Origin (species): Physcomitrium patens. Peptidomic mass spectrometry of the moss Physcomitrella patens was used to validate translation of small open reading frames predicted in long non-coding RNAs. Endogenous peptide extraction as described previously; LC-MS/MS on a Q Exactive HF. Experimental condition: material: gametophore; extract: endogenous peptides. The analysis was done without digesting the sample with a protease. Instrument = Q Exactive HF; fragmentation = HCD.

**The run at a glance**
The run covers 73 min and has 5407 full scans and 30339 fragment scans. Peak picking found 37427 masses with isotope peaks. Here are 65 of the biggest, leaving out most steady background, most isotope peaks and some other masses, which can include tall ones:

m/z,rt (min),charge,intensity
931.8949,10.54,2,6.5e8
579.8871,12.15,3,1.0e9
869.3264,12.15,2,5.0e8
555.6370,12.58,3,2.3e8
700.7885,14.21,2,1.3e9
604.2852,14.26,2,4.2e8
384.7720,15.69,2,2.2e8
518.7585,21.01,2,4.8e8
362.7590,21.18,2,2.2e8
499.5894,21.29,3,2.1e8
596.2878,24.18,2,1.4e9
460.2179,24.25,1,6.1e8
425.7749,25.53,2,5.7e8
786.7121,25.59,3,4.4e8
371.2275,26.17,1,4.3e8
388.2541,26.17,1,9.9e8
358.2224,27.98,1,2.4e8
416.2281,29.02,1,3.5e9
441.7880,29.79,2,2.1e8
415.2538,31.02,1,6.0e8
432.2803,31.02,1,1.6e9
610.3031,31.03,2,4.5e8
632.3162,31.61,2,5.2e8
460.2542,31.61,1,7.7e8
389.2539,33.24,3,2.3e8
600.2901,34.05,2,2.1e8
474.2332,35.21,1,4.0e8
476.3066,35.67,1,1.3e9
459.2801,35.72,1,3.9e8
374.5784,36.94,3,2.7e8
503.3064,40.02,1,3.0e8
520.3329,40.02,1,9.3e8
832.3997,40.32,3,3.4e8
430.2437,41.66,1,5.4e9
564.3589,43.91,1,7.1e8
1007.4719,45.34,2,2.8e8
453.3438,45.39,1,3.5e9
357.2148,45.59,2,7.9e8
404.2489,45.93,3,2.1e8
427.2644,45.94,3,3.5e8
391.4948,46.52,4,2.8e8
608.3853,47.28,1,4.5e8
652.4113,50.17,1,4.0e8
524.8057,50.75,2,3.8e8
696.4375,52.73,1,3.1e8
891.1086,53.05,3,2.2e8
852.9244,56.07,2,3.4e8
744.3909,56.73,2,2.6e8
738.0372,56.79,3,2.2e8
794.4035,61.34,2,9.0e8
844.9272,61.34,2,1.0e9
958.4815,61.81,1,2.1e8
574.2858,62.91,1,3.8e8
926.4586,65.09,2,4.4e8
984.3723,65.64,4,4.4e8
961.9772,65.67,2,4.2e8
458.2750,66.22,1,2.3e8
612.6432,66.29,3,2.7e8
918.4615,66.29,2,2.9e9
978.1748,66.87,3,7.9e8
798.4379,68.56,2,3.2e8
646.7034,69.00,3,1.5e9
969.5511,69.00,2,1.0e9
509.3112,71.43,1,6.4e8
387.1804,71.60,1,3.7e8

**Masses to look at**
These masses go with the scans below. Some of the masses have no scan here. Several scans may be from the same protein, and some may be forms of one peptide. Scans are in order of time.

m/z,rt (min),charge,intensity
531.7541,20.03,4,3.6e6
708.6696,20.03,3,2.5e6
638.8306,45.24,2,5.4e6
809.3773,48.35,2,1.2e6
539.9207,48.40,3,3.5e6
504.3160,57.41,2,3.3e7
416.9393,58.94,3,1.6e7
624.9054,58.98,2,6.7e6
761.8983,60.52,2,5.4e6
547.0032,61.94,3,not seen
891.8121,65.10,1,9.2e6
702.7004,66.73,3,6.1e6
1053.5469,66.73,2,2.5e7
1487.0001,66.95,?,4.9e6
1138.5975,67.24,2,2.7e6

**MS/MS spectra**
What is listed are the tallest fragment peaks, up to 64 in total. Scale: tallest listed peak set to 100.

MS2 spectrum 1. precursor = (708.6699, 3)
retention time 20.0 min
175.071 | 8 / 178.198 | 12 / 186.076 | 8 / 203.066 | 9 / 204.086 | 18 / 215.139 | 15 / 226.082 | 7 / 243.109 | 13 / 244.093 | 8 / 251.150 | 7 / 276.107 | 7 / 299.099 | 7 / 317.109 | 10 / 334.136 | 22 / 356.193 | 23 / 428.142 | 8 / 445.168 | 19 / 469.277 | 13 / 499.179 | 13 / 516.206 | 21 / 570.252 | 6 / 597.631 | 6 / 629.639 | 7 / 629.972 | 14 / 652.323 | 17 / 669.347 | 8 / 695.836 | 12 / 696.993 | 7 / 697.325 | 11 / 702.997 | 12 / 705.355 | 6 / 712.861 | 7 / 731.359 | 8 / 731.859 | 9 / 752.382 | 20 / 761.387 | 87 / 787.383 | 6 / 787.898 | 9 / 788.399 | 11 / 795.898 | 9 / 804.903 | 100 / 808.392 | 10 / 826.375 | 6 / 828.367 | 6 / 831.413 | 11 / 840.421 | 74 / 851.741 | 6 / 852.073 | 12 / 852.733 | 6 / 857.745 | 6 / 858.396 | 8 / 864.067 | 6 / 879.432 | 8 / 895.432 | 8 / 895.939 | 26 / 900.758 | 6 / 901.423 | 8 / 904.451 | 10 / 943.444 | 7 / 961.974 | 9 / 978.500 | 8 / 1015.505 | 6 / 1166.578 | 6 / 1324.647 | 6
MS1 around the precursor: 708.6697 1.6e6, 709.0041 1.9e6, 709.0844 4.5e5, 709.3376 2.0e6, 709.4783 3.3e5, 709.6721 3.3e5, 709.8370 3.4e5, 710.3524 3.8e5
Ion assignments: y3 +HLS at 356.193; y4 +I at 469.277; y7 +SHD at 808.392; y8 +A at 879.432; y9 +V at 978.500; y13++ at 669.347; y14++ +S at 712.861; y15++ +P at 761.387; y16++ +S at 804.903; y17++ +A at 840.421; y18++ +Q at 904.451; b2 +DS at 203.066; b3 +N at 317.109; b4 +Q at 445.168; b5 +A at 516.206; b17++ at 828.367; y15-H2O++ at 752.382; y16-H2O++ at 795.898; y17-H2O++ at 831.413; y18-NH3++ at 895.939; b3-H2O at 299.099; b4-NH3 at 428.142; b5-NH3 at 499.179; a2 at 175.071; precursor-NH3+++ at 702.997; NQ internal at 243.109; IH internal at 251.150
Best match: DSNQASPSGSSKVASHDIHLS, 98%
Protein: F-box domain-containing protein (LOC112278766, A0A7I4D3N3)

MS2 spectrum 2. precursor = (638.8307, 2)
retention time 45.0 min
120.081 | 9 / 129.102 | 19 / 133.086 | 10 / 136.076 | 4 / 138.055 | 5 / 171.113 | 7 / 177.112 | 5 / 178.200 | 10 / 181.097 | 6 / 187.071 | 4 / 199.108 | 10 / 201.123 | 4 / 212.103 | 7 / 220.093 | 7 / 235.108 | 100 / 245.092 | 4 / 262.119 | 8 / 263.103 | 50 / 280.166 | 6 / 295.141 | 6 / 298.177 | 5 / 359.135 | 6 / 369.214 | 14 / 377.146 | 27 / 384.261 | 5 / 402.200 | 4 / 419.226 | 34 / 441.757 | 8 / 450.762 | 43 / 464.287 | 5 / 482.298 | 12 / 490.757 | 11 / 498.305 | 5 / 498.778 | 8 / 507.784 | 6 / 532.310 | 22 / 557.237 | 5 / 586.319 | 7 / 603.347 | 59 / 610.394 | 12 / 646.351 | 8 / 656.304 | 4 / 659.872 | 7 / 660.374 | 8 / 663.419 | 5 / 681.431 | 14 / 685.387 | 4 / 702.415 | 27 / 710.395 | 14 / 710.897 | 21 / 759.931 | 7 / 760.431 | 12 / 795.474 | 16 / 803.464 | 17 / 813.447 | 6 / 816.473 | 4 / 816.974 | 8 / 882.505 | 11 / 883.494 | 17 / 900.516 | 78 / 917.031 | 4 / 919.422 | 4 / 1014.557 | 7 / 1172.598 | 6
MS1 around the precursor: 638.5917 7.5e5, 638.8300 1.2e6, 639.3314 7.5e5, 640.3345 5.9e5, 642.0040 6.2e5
Ion assignments: y2 +NS at 220.093; y4 +KA at 419.226; y5 +L at 532.310; y6 +A at 603.347; y7 +V at 702.415; y8 +T at 803.464; y9 +P at 900.516; y9++ at 450.762; y10 +N at 1014.557; y10++ at 507.784; b2 +DF at 263.103; b3 +N at 377.146; y4-NH3 at 402.200; y7-NH3 at 685.387; y9-H2O at 882.505; y9-NH3 at 883.494; y9-H2O++ at 441.757; y10-H2O++ at 498.778; b2-H2O at 245.092; b3-H2O at 359.135; b5-H2O at 557.237; b6-H2O at 656.304; a2 at 235.108; VA internal at 171.113; PT-H2O internal at 181.097; PT internal at 199.108; TV internal at 201.123; NP internal at 212.103; FN internal at 262.119; PTV-H2O internal at 280.166; PTV internal at 298.177; PTVA internal at 369.214; ALKA internal at 384.261; PTVAL internal at 482.298; PTVALK internal at 610.394; imm. F at 120.081
Best match: DFNPTVALKANS, 99%
Protein: Stress-response A/B barrel domain-containing protein (LOC112273954, A9SJK9)

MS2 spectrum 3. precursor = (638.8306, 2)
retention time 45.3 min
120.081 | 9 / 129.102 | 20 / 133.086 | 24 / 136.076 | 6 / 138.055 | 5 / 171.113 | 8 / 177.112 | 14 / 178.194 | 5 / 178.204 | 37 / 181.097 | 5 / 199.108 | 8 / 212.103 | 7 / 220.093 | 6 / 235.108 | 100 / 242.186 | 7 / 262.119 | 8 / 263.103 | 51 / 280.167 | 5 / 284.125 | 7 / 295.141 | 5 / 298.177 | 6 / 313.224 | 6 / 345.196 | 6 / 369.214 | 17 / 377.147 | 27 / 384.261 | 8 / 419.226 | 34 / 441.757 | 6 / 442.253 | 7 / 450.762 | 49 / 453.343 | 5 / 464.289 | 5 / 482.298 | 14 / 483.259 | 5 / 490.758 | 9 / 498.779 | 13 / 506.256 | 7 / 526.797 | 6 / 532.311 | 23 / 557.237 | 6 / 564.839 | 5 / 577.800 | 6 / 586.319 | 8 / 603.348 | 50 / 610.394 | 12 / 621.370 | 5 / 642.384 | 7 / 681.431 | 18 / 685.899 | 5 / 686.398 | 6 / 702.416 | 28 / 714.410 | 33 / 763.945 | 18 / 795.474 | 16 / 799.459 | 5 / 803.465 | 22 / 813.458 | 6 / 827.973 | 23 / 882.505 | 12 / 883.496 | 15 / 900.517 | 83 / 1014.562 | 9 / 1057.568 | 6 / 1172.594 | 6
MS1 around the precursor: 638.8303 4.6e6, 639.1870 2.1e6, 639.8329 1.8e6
The same precursor as scan 2 and at about the same time. Shared peaks include that scan's y4, y5, y6, y7, y8, y9, y9++ and y10.
Ion assignments: y2 +NS at 220.093; y4 +KA at 419.226; y5 +L at 532.311; y6 +A at 603.348; y7 +V at 702.416; y8 +T at 803.465; y9 +P at 900.517; y9++ at 450.762; y10 +N at 1014.562; b2 +DF at 263.103; b3 +N at 377.147; b10 at 1057.568; y9-H2O at 882.505; y9-NH3 at 883.496; y9-H2O++ at 441.757; y9-NH3++ at 442.253; y10-H2O++ at 498.779; b5-H2O at 557.237; b11-NH3++ at 577.800; a2 at 235.108; VA internal at 171.113; PT-H2O internal at 181.097; PT internal at 199.108; NP internal at 212.103; LK internal at 242.186; FN internal at 262.119; PTV-H2O internal at 280.167; PTV internal at 298.177; ALK internal at 313.224; PTVA internal at 369.214; ALKA internal at 384.261; PTVAL internal at 482.298; PTVALK internal at 610.394; imm. F at 120.081
Best match: DFNPTVALKANS, 99%
Protein: Stress-response A/B barrel domain-containing protein (LOC112273954, A9SJK9)

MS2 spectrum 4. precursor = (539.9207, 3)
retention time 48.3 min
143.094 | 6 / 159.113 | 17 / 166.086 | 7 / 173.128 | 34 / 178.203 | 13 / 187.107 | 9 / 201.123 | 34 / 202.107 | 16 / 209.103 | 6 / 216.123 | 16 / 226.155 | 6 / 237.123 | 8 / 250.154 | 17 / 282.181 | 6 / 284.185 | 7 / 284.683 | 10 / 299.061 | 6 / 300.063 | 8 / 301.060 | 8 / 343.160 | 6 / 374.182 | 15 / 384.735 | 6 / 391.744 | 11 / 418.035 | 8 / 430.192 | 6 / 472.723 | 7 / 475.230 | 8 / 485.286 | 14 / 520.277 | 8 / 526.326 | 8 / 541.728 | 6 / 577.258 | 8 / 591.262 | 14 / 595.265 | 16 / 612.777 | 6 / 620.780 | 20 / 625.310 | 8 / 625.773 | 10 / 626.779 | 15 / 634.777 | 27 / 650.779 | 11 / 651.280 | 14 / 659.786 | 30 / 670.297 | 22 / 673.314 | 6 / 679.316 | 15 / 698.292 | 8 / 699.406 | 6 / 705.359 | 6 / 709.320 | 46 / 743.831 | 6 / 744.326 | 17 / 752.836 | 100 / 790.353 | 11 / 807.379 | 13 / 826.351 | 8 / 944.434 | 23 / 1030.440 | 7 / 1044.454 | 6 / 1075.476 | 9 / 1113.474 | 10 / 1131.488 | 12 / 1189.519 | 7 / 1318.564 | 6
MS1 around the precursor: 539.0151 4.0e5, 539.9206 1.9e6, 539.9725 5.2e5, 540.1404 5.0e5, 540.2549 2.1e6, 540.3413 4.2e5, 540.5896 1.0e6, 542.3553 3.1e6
Ion assignments: y1 +F at 166.086; y2 +A at 237.123; y3 +H at 374.182; y4 +T at 475.230; y6 +GF at 679.316; y7 +Q at 807.379; y8 +H at 944.434; y8++ at 472.723; y9 +M at 1075.476; y10 +N at 1189.519; y10++ at 595.265; y11 +E at 1318.564; y11++ at 659.786; y12++ +V at 709.320; y13++ +S at 752.836; b2 +IS at 201.123; y7-NH3 at 790.353; y11-H2O++ at 650.779; y13-H2O++ at 743.831; y13-NH3++ at 744.326; b3-H2O at 282.181; a2 at 173.128; SV-CO internal at 159.113; SV internal at 187.107; HA internal at 209.103; VEN internal at 343.160; SVEN internal at 430.192; y11-H2O++ iso1 at 651.280
Best match: ISVENMHQGFTHAF, 99%
Protein: Stress-response A/B barrel domain-containing protein (LOC112273954, A9SJK9)

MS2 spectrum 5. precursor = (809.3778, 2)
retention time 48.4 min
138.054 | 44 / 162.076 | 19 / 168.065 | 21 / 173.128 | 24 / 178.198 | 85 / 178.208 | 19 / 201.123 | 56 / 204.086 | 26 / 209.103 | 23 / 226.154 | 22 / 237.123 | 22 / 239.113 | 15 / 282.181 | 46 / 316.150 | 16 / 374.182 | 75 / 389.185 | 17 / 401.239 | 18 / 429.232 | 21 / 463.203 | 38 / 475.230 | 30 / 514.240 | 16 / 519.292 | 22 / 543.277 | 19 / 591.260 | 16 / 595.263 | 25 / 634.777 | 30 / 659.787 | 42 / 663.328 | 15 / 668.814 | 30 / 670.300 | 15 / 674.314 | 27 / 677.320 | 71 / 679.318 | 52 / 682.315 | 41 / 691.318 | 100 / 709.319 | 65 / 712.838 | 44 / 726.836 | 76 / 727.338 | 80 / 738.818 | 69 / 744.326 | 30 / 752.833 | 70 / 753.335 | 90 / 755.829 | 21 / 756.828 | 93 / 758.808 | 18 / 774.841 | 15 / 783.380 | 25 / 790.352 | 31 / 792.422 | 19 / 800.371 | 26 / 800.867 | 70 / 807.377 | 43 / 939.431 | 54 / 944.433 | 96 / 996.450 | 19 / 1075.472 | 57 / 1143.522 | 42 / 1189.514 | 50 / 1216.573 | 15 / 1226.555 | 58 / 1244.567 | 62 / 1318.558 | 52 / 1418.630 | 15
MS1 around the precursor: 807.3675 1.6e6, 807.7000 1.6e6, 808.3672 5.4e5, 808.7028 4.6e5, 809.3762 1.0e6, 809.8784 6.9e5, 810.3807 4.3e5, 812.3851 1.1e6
The same neutral mass as scan 4, in a different charge state and at about the same time. Recurring here: scan 4's y8, y9, y10, y10++, y11, y11++, y12++ and y13++.
Ion assignments: y2 +AF at 237.123; y3 +H at 374.182; y4 +T at 475.230; y6 +GF at 679.318; y7 +Q at 807.377; y8 +H at 944.433; y9 +M at 1075.472; y10 +N at 1189.514; y10++ at 595.263; y11 +E at 1318.558; y11++ at 659.787; y12++ +V at 709.319; y13++ +S at 752.833; b2 +IS at 201.123; b4 +VE at 429.232; b5 +N at 543.277; b6 +M at 674.314; b8 +HQ at 939.431; b9 +G at 996.450; b10 +F at 1143.522; b11 +T at 1244.567; b12++ +H at 691.318; b13++ +A at 726.836; y7-NH3 at 790.352; y13-NH3++ at 744.326; b3-H2O at 282.181; b11-H2O at 1226.555; b12-H2O++ at 682.315; a2 at 173.128; a4 at 401.239; a11 at 1216.573; precursor-H2O++ at 800.371; precursor-NH3++ at 800.867; HA internal at 209.103; TH internal at 239.113; SVE internal at 316.150; b13++ iso1 at 727.338; y13++ iso1 at 753.335
Best match: ISVENMHQGFTHAF, 99%
Protein: Stress-response A/B barrel domain-containing protein (LOC112273954, A9SJK9)

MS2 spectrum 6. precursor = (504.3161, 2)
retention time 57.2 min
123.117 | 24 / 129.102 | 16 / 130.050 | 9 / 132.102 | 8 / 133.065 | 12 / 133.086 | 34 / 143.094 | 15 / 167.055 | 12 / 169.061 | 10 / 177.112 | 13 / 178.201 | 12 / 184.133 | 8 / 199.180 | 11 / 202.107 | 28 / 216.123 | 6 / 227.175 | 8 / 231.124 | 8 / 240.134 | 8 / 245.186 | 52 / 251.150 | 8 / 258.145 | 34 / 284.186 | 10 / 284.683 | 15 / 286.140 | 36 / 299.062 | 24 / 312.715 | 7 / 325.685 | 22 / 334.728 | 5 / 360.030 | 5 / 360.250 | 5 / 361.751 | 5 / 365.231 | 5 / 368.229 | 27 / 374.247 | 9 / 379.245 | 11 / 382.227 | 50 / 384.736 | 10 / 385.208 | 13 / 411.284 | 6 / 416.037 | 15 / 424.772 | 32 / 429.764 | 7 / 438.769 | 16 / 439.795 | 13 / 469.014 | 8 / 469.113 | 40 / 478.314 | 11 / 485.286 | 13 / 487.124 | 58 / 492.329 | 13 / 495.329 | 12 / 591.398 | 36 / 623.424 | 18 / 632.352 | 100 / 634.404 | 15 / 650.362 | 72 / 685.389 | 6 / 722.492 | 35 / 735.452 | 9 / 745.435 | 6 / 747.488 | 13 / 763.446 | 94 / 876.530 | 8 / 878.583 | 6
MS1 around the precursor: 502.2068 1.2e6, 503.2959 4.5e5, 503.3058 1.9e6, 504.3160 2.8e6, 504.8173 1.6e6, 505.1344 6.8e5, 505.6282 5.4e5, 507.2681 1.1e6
Ion assignments: y1 +L at 132.102; y2 +L at 245.186; y4 +HI at 495.329; y5 +K at 623.424; y6 +V at 722.492; y6++ at 361.751; y7++ +V at 411.284; y8 +G at 878.583; y8++ at 439.795; b1 +[+42.0106]-S at 130.050; b3 +GV at 286.140; b4 +V at 385.208; b6 +KH at 650.362; b6++ at 325.685; b7 +I at 763.446; b7++ at 382.227; b8 +L at 876.530; b8++ at 438.769; y2-H2O at 227.175; b2-H2O at 169.061; b6-H2O at 632.352; b7-H2O at 745.435; b8-H2O++ at 429.764; a3 at 258.145; a7 at 735.452; HI internal at 251.150; VKH internal at 365.231; KHI internal at 379.245; VKHI internal at 478.314; KHIL internal at 492.329
Best match: [+42.0106]-SGVVKHILL, 99%
Protein: Stress-response A/B barrel domain-containing protein (LOC112273954, A9SJK9)

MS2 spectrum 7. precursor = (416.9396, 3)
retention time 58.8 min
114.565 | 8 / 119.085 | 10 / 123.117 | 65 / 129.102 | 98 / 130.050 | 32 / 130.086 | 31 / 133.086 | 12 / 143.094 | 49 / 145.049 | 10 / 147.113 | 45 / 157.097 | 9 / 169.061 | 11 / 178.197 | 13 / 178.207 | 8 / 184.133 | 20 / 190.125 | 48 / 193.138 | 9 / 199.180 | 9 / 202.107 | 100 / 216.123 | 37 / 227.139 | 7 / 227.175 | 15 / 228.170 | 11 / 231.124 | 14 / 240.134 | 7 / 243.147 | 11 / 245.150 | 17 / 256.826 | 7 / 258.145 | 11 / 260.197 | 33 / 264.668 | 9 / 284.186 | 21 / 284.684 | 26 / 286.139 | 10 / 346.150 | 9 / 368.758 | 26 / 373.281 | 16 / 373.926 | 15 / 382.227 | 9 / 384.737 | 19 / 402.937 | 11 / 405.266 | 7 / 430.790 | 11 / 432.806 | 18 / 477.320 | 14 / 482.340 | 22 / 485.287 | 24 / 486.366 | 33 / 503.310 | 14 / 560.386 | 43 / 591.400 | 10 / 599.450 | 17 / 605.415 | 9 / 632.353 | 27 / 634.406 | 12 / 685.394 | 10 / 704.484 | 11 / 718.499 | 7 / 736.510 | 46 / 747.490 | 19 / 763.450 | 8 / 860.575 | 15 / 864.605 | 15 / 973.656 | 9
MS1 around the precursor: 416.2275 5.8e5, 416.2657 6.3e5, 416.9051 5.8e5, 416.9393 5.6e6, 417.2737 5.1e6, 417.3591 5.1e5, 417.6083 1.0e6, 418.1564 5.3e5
Against scan 6, this peptide measures about 241.18 Da heavier. The peaks in common include that scan's b1, b3, b7 and b7++. Shifted by that mass, divided by the ion's charge: that scan's y1 to 373.281 (y3 here), y2 to 486.366 (y4 here), y4 to 736.510 (y6 here), y5 to 864.605 (y7 here), y6++ to 482.340 (y8++ here).
Ion assignments: y1 +K at 147.113; y2 +L at 260.197; y3 +L at 373.281; y4 +L at 486.366; y5 +I at 599.450; y6 +H at 736.510; y6++ at 368.758; y7 +K at 864.605; y7++ at 432.806; y8++ +V at 482.340; y10++ +GV at 560.386; y10+++ at 373.926; b1 +[+42.0106]-S at 130.050; b3 +GV at 286.139; b7 at 763.450; b7++ at 382.227; y1-H2O at 129.102; y1-NH3 at 130.086; b2-H2O at 169.061; b6-H2O at 632.353; a3 at 258.145; HILL internal at 477.320
Best match: [+42.0106]-SGVVKHILLLK, 99%
Protein: Stress-response A/B barrel domain-containing protein (LOC112273954, A9SJK9)

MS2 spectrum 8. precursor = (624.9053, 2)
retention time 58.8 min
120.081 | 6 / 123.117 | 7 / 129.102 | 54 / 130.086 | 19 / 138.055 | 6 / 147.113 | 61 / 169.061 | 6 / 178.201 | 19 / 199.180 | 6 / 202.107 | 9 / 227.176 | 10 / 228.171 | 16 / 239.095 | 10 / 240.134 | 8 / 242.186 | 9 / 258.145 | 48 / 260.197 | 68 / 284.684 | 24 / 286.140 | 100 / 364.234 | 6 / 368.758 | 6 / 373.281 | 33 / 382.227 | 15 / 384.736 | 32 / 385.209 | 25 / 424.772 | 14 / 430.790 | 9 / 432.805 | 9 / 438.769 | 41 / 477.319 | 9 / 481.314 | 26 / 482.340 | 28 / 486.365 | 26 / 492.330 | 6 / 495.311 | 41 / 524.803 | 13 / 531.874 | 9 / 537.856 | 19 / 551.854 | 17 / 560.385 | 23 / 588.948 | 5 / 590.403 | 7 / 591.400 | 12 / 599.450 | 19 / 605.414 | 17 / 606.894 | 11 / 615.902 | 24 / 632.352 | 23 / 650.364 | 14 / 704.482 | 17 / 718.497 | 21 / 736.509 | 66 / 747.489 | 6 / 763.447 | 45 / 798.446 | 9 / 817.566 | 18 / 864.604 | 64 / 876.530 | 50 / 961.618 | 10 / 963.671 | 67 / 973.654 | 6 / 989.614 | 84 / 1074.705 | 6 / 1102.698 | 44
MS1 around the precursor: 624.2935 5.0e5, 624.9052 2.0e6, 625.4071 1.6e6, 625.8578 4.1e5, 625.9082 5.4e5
The same neutral mass as scan 7, in a different charge state and at about the same time. Shared peaks include that scan's y4, y5, y6, y6++, y7, y7++, y8++ and y10++.
Ion assignments: y1 +K at 147.113; y2 +L at 260.197; y3 +L at 373.281; y4 +L at 486.365; y5 +I at 599.450; y6 +H at 736.509; y6++ at 368.758; y7 +K at 864.604; y7++ at 432.805; y8 +V at 963.671; y8++ at 482.340; y9++ +V at 531.874; y10++ +G at 560.385; b3 +[+42.0106]-SGV at 286.140; b4 +V at 385.209; b6 +KH at 650.364; b7 +I at 763.447; b7++ at 382.227; b8 +L at 876.530; b8++ at 438.769; b9 +L at 989.614; b9++ at 495.311; b10 +L at 1102.698; b10++ at 551.854; y1-H2O at 129.102; y1-NH3 at 130.086; y2-H2O at 242.186; b2-H2O at 169.061; b6-H2O at 632.352; a3 at 258.145; a9 at 961.618; a10 at 1074.705; precursor-H2O++ at 615.902; IL-CO internal at 199.180; IL internal at 227.176; VK internal at 228.171; HIL internal at 364.234; HILL internal at 477.319; KHIL internal at 492.330
Best match: [+42.0106]-SGVVKHILLLK, 99%
Protein: Stress-response A/B barrel domain-containing protein (LOC112273954, A9SJK9)

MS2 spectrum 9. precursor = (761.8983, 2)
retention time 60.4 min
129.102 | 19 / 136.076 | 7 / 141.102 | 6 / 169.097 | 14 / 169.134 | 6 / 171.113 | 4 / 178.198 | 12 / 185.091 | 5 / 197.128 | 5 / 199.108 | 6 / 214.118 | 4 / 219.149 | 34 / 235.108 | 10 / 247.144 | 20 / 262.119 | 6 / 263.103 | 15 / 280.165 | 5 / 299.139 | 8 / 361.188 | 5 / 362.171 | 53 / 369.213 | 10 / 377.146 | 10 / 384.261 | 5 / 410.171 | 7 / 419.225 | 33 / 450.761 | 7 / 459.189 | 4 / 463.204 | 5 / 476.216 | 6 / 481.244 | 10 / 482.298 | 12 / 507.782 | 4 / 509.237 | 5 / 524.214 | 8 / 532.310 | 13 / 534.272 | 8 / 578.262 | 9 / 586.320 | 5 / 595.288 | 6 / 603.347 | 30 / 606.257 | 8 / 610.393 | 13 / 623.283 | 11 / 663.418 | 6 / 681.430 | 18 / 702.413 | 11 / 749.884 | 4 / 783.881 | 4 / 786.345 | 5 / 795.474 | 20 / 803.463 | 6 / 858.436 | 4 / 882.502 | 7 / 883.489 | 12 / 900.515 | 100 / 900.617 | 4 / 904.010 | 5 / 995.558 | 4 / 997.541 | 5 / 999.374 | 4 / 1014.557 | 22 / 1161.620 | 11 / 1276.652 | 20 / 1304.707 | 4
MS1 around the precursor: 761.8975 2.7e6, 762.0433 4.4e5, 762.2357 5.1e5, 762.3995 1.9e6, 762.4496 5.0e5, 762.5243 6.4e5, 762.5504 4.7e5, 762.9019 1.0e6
Relative to scan 2, the neutral mass is about 246.14 Da heavier. Recurring here: that scan's y5, y6, y7, y8, y9, y9++, y10 and y10++. Shifted by that mass: that scan's b2 to 509.237 (b4 here), b3 to 623.283 (b5 here).
Ion assignments: y4 at 419.225; y5 +L at 532.310; y6 +A at 603.347; y7 +V at 702.413; y8 +T at 803.463; y9 +P at 900.515; y9++ at 450.761; y10 +N at 1014.557; y10++ at 507.782; y11 +F at 1161.620; y12 +D at 1276.652; b2 +VF at 247.144; b3 +D at 362.171; b4 +F at 509.237; b5 +N at 623.283; y6-NH3 at 586.320; y9-H2O at 882.502; y9-NH3 at 883.489; b5-NH3 at 606.257; a2 at 219.149; a4 at 481.244; a5 at 595.288; VA internal at 171.113; PT internal at 199.108; FD-CO internal at 235.108; FN internal at 262.119; FD internal at 263.103; PTVA internal at 369.213; DFN internal at 377.146; ALKA internal at 384.261; FDF internal at 410.171; PTVAL internal at 482.298; FDFN internal at 524.214; PTVALK internal at 610.393
Best match: VFDFNPTVALKANS, 99%
Protein: Stress-response A/B barrel domain-containing protein (LOC112273954, A9SJK9)

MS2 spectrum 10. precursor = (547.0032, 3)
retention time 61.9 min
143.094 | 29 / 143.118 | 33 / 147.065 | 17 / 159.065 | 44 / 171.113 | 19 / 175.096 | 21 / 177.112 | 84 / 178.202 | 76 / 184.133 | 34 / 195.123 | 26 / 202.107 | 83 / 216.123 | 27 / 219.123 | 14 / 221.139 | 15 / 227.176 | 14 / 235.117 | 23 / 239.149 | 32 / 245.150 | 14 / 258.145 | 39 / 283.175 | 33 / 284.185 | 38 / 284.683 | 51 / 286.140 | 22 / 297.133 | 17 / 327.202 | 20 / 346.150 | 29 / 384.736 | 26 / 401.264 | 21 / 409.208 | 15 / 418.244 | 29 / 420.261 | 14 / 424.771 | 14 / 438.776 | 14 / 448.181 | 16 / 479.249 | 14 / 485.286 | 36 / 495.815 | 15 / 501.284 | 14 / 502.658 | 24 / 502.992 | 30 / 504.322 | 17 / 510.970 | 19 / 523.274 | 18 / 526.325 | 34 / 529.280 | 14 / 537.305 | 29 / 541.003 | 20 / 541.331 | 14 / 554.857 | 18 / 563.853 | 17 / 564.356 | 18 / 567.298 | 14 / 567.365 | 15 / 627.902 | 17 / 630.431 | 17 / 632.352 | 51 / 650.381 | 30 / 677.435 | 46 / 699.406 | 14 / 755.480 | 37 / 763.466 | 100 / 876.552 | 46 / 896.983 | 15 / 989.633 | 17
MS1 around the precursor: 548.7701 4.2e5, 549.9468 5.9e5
Compared with scan 7, the neutral mass is about 390.19 Da heavier. The peaks in common include scan 7's b3. Shifted by that mass, divided by the ion's charge: that scan's y1 to 537.305 (y4 here), y2 to 650.381 (y5 here), y3 to 763.466 (y6 here), y4 to 876.552 (y7 here), y6++ to 563.853 (y9++ here).
Ion assignments: y3 +FKD at 409.208; y4 +K at 537.305; y5 +L at 650.381; y6 +L at 763.466; y7 +L at 876.552; y9++ +HI at 563.853; y10++ +K at 627.902; y11++ +V at 677.435; y13++ +GV at 755.480; b3 +[+42.0106]-SGV at 286.140; b8++ at 438.776; y9-H2O++ at 554.857; b6-H2O at 632.352; a3 at 258.145; precursor-H2O+++ at 541.003; precursor-NH3+++ at 541.331; y9++ iso1 at 564.356
Best match: [+42.0106]-SGVVKHILLLKFKD, 99%
Protein: Stress-response A/B barrel domain-containing protein (LOC112273954, A9SJK9)

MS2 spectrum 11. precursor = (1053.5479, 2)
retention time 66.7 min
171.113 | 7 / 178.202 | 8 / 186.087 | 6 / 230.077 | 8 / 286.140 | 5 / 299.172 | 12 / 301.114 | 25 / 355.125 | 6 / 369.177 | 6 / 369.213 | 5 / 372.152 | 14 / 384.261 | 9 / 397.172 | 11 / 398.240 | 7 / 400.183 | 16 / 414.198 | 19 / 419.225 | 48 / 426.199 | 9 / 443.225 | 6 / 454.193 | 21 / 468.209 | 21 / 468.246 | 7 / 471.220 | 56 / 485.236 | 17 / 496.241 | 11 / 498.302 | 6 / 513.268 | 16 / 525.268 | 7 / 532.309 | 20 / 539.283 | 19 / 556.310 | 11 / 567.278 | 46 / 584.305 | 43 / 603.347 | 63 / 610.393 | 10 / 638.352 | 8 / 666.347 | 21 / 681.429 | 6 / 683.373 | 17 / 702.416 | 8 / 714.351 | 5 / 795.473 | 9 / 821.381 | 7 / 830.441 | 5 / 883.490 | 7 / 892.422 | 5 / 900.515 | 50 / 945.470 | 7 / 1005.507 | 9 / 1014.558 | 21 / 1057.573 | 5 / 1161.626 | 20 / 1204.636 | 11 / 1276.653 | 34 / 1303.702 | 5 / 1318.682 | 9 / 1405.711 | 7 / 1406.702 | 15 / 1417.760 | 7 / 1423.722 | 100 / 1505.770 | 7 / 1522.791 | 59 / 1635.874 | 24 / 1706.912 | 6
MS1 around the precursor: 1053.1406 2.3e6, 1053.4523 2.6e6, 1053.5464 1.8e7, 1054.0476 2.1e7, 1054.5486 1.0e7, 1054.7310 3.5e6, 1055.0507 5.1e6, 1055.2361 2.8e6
Relative to scan 9, this peptide measures about 583.30 Da heavier. Recurring here: that scan's y4, y5, y6, y7, y9, y10, y11 and y12. Shifted by that mass: that scan's b2 to 830.441 (b8 here), b3 to 945.470 (b9 here).
Ion assignments: y4 at 419.225; y5 +L at 532.309; y6 +A at 603.347; y7 +V at 702.416; y9 +PT at 900.515; y10 +N at 1014.558; y11 +F at 1161.626; y12 +D at 1276.653; y13 +F at 1423.722; y14 +V at 1522.791; y15 +L at 1635.874; y16 +A at 1706.912; b2 +AV at 171.113; b3 +D at 286.140; b4 +N at 400.183; b5 +A at 471.220; b6 +L at 584.305; b7 +V at 683.373; b8 +F at 830.441; b9 +D at 945.470; y9-NH3 at 883.490; y13-H2O at 1405.711; y13-NH3 at 1406.702; y14-NH3 at 1505.770; b5-NH3 at 454.193; b6-NH3 at 567.278; b7-NH3 at 666.347; a5 at 443.225; a6 at 556.310; NA internal at 186.087; DN internal at 230.077; NAL internal at 299.172; DNA internal at 301.114; PTVA internal at 369.213; ALKA internal at 384.261; NALV internal at 398.240; DNAL internal at 414.198; PTVALK internal at 610.393
Best match: AVDNALVFDFNPTVALKANS, 99%
Protein: Stress-response A/B barrel domain-containing protein (LOC112273954, A9SJK9)

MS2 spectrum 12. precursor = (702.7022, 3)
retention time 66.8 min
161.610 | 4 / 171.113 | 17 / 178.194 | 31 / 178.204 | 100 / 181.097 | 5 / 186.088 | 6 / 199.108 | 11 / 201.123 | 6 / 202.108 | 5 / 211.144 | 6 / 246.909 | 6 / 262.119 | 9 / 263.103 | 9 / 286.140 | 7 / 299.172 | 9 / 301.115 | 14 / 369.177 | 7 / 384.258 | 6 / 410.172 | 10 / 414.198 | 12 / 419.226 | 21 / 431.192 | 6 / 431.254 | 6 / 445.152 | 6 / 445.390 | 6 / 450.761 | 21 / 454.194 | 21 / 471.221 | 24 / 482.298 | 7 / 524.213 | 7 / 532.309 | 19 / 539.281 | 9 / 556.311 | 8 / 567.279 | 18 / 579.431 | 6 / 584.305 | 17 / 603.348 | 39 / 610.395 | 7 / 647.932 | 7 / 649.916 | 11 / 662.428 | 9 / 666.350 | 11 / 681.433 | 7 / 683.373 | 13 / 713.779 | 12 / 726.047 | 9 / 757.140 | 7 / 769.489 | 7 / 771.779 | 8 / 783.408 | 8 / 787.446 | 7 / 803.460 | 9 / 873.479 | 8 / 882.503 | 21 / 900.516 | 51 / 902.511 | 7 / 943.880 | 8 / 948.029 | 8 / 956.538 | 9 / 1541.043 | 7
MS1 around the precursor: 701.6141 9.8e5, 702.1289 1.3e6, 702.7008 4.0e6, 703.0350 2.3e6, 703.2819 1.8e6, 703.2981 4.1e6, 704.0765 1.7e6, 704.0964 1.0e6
The same neutral mass as scan 11, at another charge and at about the same time. Recurring here: that scan's b3, b5, b6, b7, y4, y5, y6 and y9.
Ion assignments: y4 at 419.226; y5 +L at 532.309; y6 +A at 603.348; y8 +TV at 803.460; y9 +P at 900.516; y9++ at 450.761; b2 +AV at 171.113; b3 +D at 286.140; b5 +NA at 471.221; b6 +L at 584.305; b7 +V at 683.373; y9-H2O at 882.503; b5-NH3 at 454.194; b6-NH3 at 567.279; b7-NH3 at 666.350; a6 at 556.311; PT-H2O internal at 181.097; NA internal at 186.088; PT internal at 199.108; TV internal at 201.123; FN internal at 262.119; FD internal at 263.103; NAL internal at 299.172; DNA internal at 301.115; ALKA internal at 384.258; FDF internal at 410.172; DNAL internal at 414.198; PTVAL internal at 482.298; FDFN internal at 524.213; PTVALK internal at 610.395
Best match: AVDNALVFDFNPTVALKANS, 99%
Protein: Stress-response A/B barrel domain-containing protein (LOC112273954, A9SJK9)

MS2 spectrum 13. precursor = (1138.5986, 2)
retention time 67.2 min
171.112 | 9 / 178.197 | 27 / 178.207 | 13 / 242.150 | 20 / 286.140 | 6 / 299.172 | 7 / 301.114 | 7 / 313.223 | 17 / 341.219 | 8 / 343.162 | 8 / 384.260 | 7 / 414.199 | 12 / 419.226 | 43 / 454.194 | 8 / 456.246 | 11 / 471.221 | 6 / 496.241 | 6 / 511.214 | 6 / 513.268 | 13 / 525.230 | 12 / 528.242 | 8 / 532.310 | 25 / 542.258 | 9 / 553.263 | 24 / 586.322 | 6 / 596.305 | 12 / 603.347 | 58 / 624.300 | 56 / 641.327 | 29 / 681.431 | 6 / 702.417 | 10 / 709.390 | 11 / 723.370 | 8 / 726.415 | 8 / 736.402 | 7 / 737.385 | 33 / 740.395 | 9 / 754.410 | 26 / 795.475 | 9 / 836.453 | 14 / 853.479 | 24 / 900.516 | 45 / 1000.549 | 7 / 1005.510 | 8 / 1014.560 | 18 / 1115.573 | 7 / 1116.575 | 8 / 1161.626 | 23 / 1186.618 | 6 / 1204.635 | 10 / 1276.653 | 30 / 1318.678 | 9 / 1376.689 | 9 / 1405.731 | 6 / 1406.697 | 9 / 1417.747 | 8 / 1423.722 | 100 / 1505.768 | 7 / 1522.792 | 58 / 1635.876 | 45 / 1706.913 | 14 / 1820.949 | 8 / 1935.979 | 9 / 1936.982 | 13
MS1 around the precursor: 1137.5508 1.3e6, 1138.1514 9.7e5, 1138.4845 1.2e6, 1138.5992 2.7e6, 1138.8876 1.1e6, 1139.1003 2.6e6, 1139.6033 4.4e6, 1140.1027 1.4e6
Compared with scan 12, the neutral mass is about 170.10 Da heavier. Recurring here: that scan's y4, y5, y6 and y9. Moved by the same mass: scan 12's b2 to 341.219 (b4 here), b3 to 456.246 (b5 here), b5 to 641.327 (b7 here), b6 to 754.410 (b8 here), b7 to 853.479 (b9 here).
Ion assignments: y4 at 419.226; y5 +L at 532.310; y6 +A at 603.347; y7 +V at 702.417; y9 +PT at 900.516; y10 +N at 1014.560; y11 +F at 1161.626; y12 +D at 1276.653; y13 +F at 1423.722; y14 +V at 1522.792; y15 +L at 1635.876; y16 +A at 1706.913; y17 +N at 1820.949; y18 +D at 1935.979; b2 +LG at 171.112; b3 +A at 242.150; b4 +V at 341.219; b5 +D at 456.246; b7 +NA at 641.327; b8 +L at 754.410; b9 +V at 853.479; b10 +F at 1000.549; b11 +D at 1115.573; b13 +FN at 1376.689; y6-NH3 at 586.322; y13-NH3 at 1406.697; y14-NH3 at 1505.768; b6-NH3 at 553.263; b7-NH3 at 624.300; b8-H2O at 736.402; b8-NH3 at 737.385; b9-NH3 at 836.453; a4 at 313.223; a8 at 726.415; AVD internal at 286.140; NAL internal at 299.172; DNA internal at 301.114; GAVD internal at 343.162; ALKA internal at 384.260; DNAL internal at 414.199; b11 iso1 at 1116.575; y18 iso1 at 1936.982
Best match: LGAVDNALVFDFNPTVALKANS, 99%
Protein: Stress-response A/B barrel domain-containing protein (LOC112273954, A9SJK9)

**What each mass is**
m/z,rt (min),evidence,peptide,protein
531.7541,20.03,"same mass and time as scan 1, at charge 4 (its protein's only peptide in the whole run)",DSNQASPSGSSKVASHDIHLS,F-box domain-containing protein (A0A7I4D3N3) (rests on one peptide)
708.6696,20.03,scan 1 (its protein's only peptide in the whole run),DSNQASPSGSSKVASHDIHLS,F-box domain-containing protein (A0A7I4D3N3) (rests on one peptide)
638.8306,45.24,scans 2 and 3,DFNPTVALKANS,Stress-response A/B barrel domain-containing protein (A9SJK9)
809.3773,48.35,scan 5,ISVENMHQGFTHAF,Stress-response A/B barrel domain-containing protein (A9SJK9)
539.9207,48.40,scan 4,ISVENMHQGFTHAF,Stress-response A/B barrel domain-containing protein (A9SJK9)
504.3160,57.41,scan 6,[+42.0106]-SGVVKHILL,Stress-response A/B barrel domain-containing protein (A9SJK9)
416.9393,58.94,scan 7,[+42.0106]-SGVVKHILLLK,Stress-response A/B barrel domain-containing protein (A9SJK9)
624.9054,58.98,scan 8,[+42.0106]-SGVVKHILLLK,Stress-response A/B barrel domain-containing protein (A9SJK9)
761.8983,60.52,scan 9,VFDFNPTVALKANS,Stress-response A/B barrel domain-containing protein (A9SJK9)
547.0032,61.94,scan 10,[+42.0106]-SGVVKHILLLKFKD,Stress-response A/B barrel domain-containing protein (A9SJK9)
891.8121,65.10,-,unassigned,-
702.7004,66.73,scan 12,AVDNALVFDFNPTVALKANS,Stress-response A/B barrel domain-containing protein (A9SJK9)
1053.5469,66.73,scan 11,AVDNALVFDFNPTVALKANS,Stress-response A/B barrel domain-containing protein (A9SJK9)
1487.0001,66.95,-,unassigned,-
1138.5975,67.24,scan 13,LGAVDNALVFDFNPTVALKANS,Stress-response A/B barrel domain-containing protein (A9SJK9)

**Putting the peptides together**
- Scans 2, 3, 4, 5, 6, 7, 8, 9, 10, 11, 12 and 13: 8 peptides of Stress-response A/B barrel domain-containing protein (LOC112273954, A9SJK9). These scans cover residues 2-15, 48-61 and 88-109 of its 109 residues.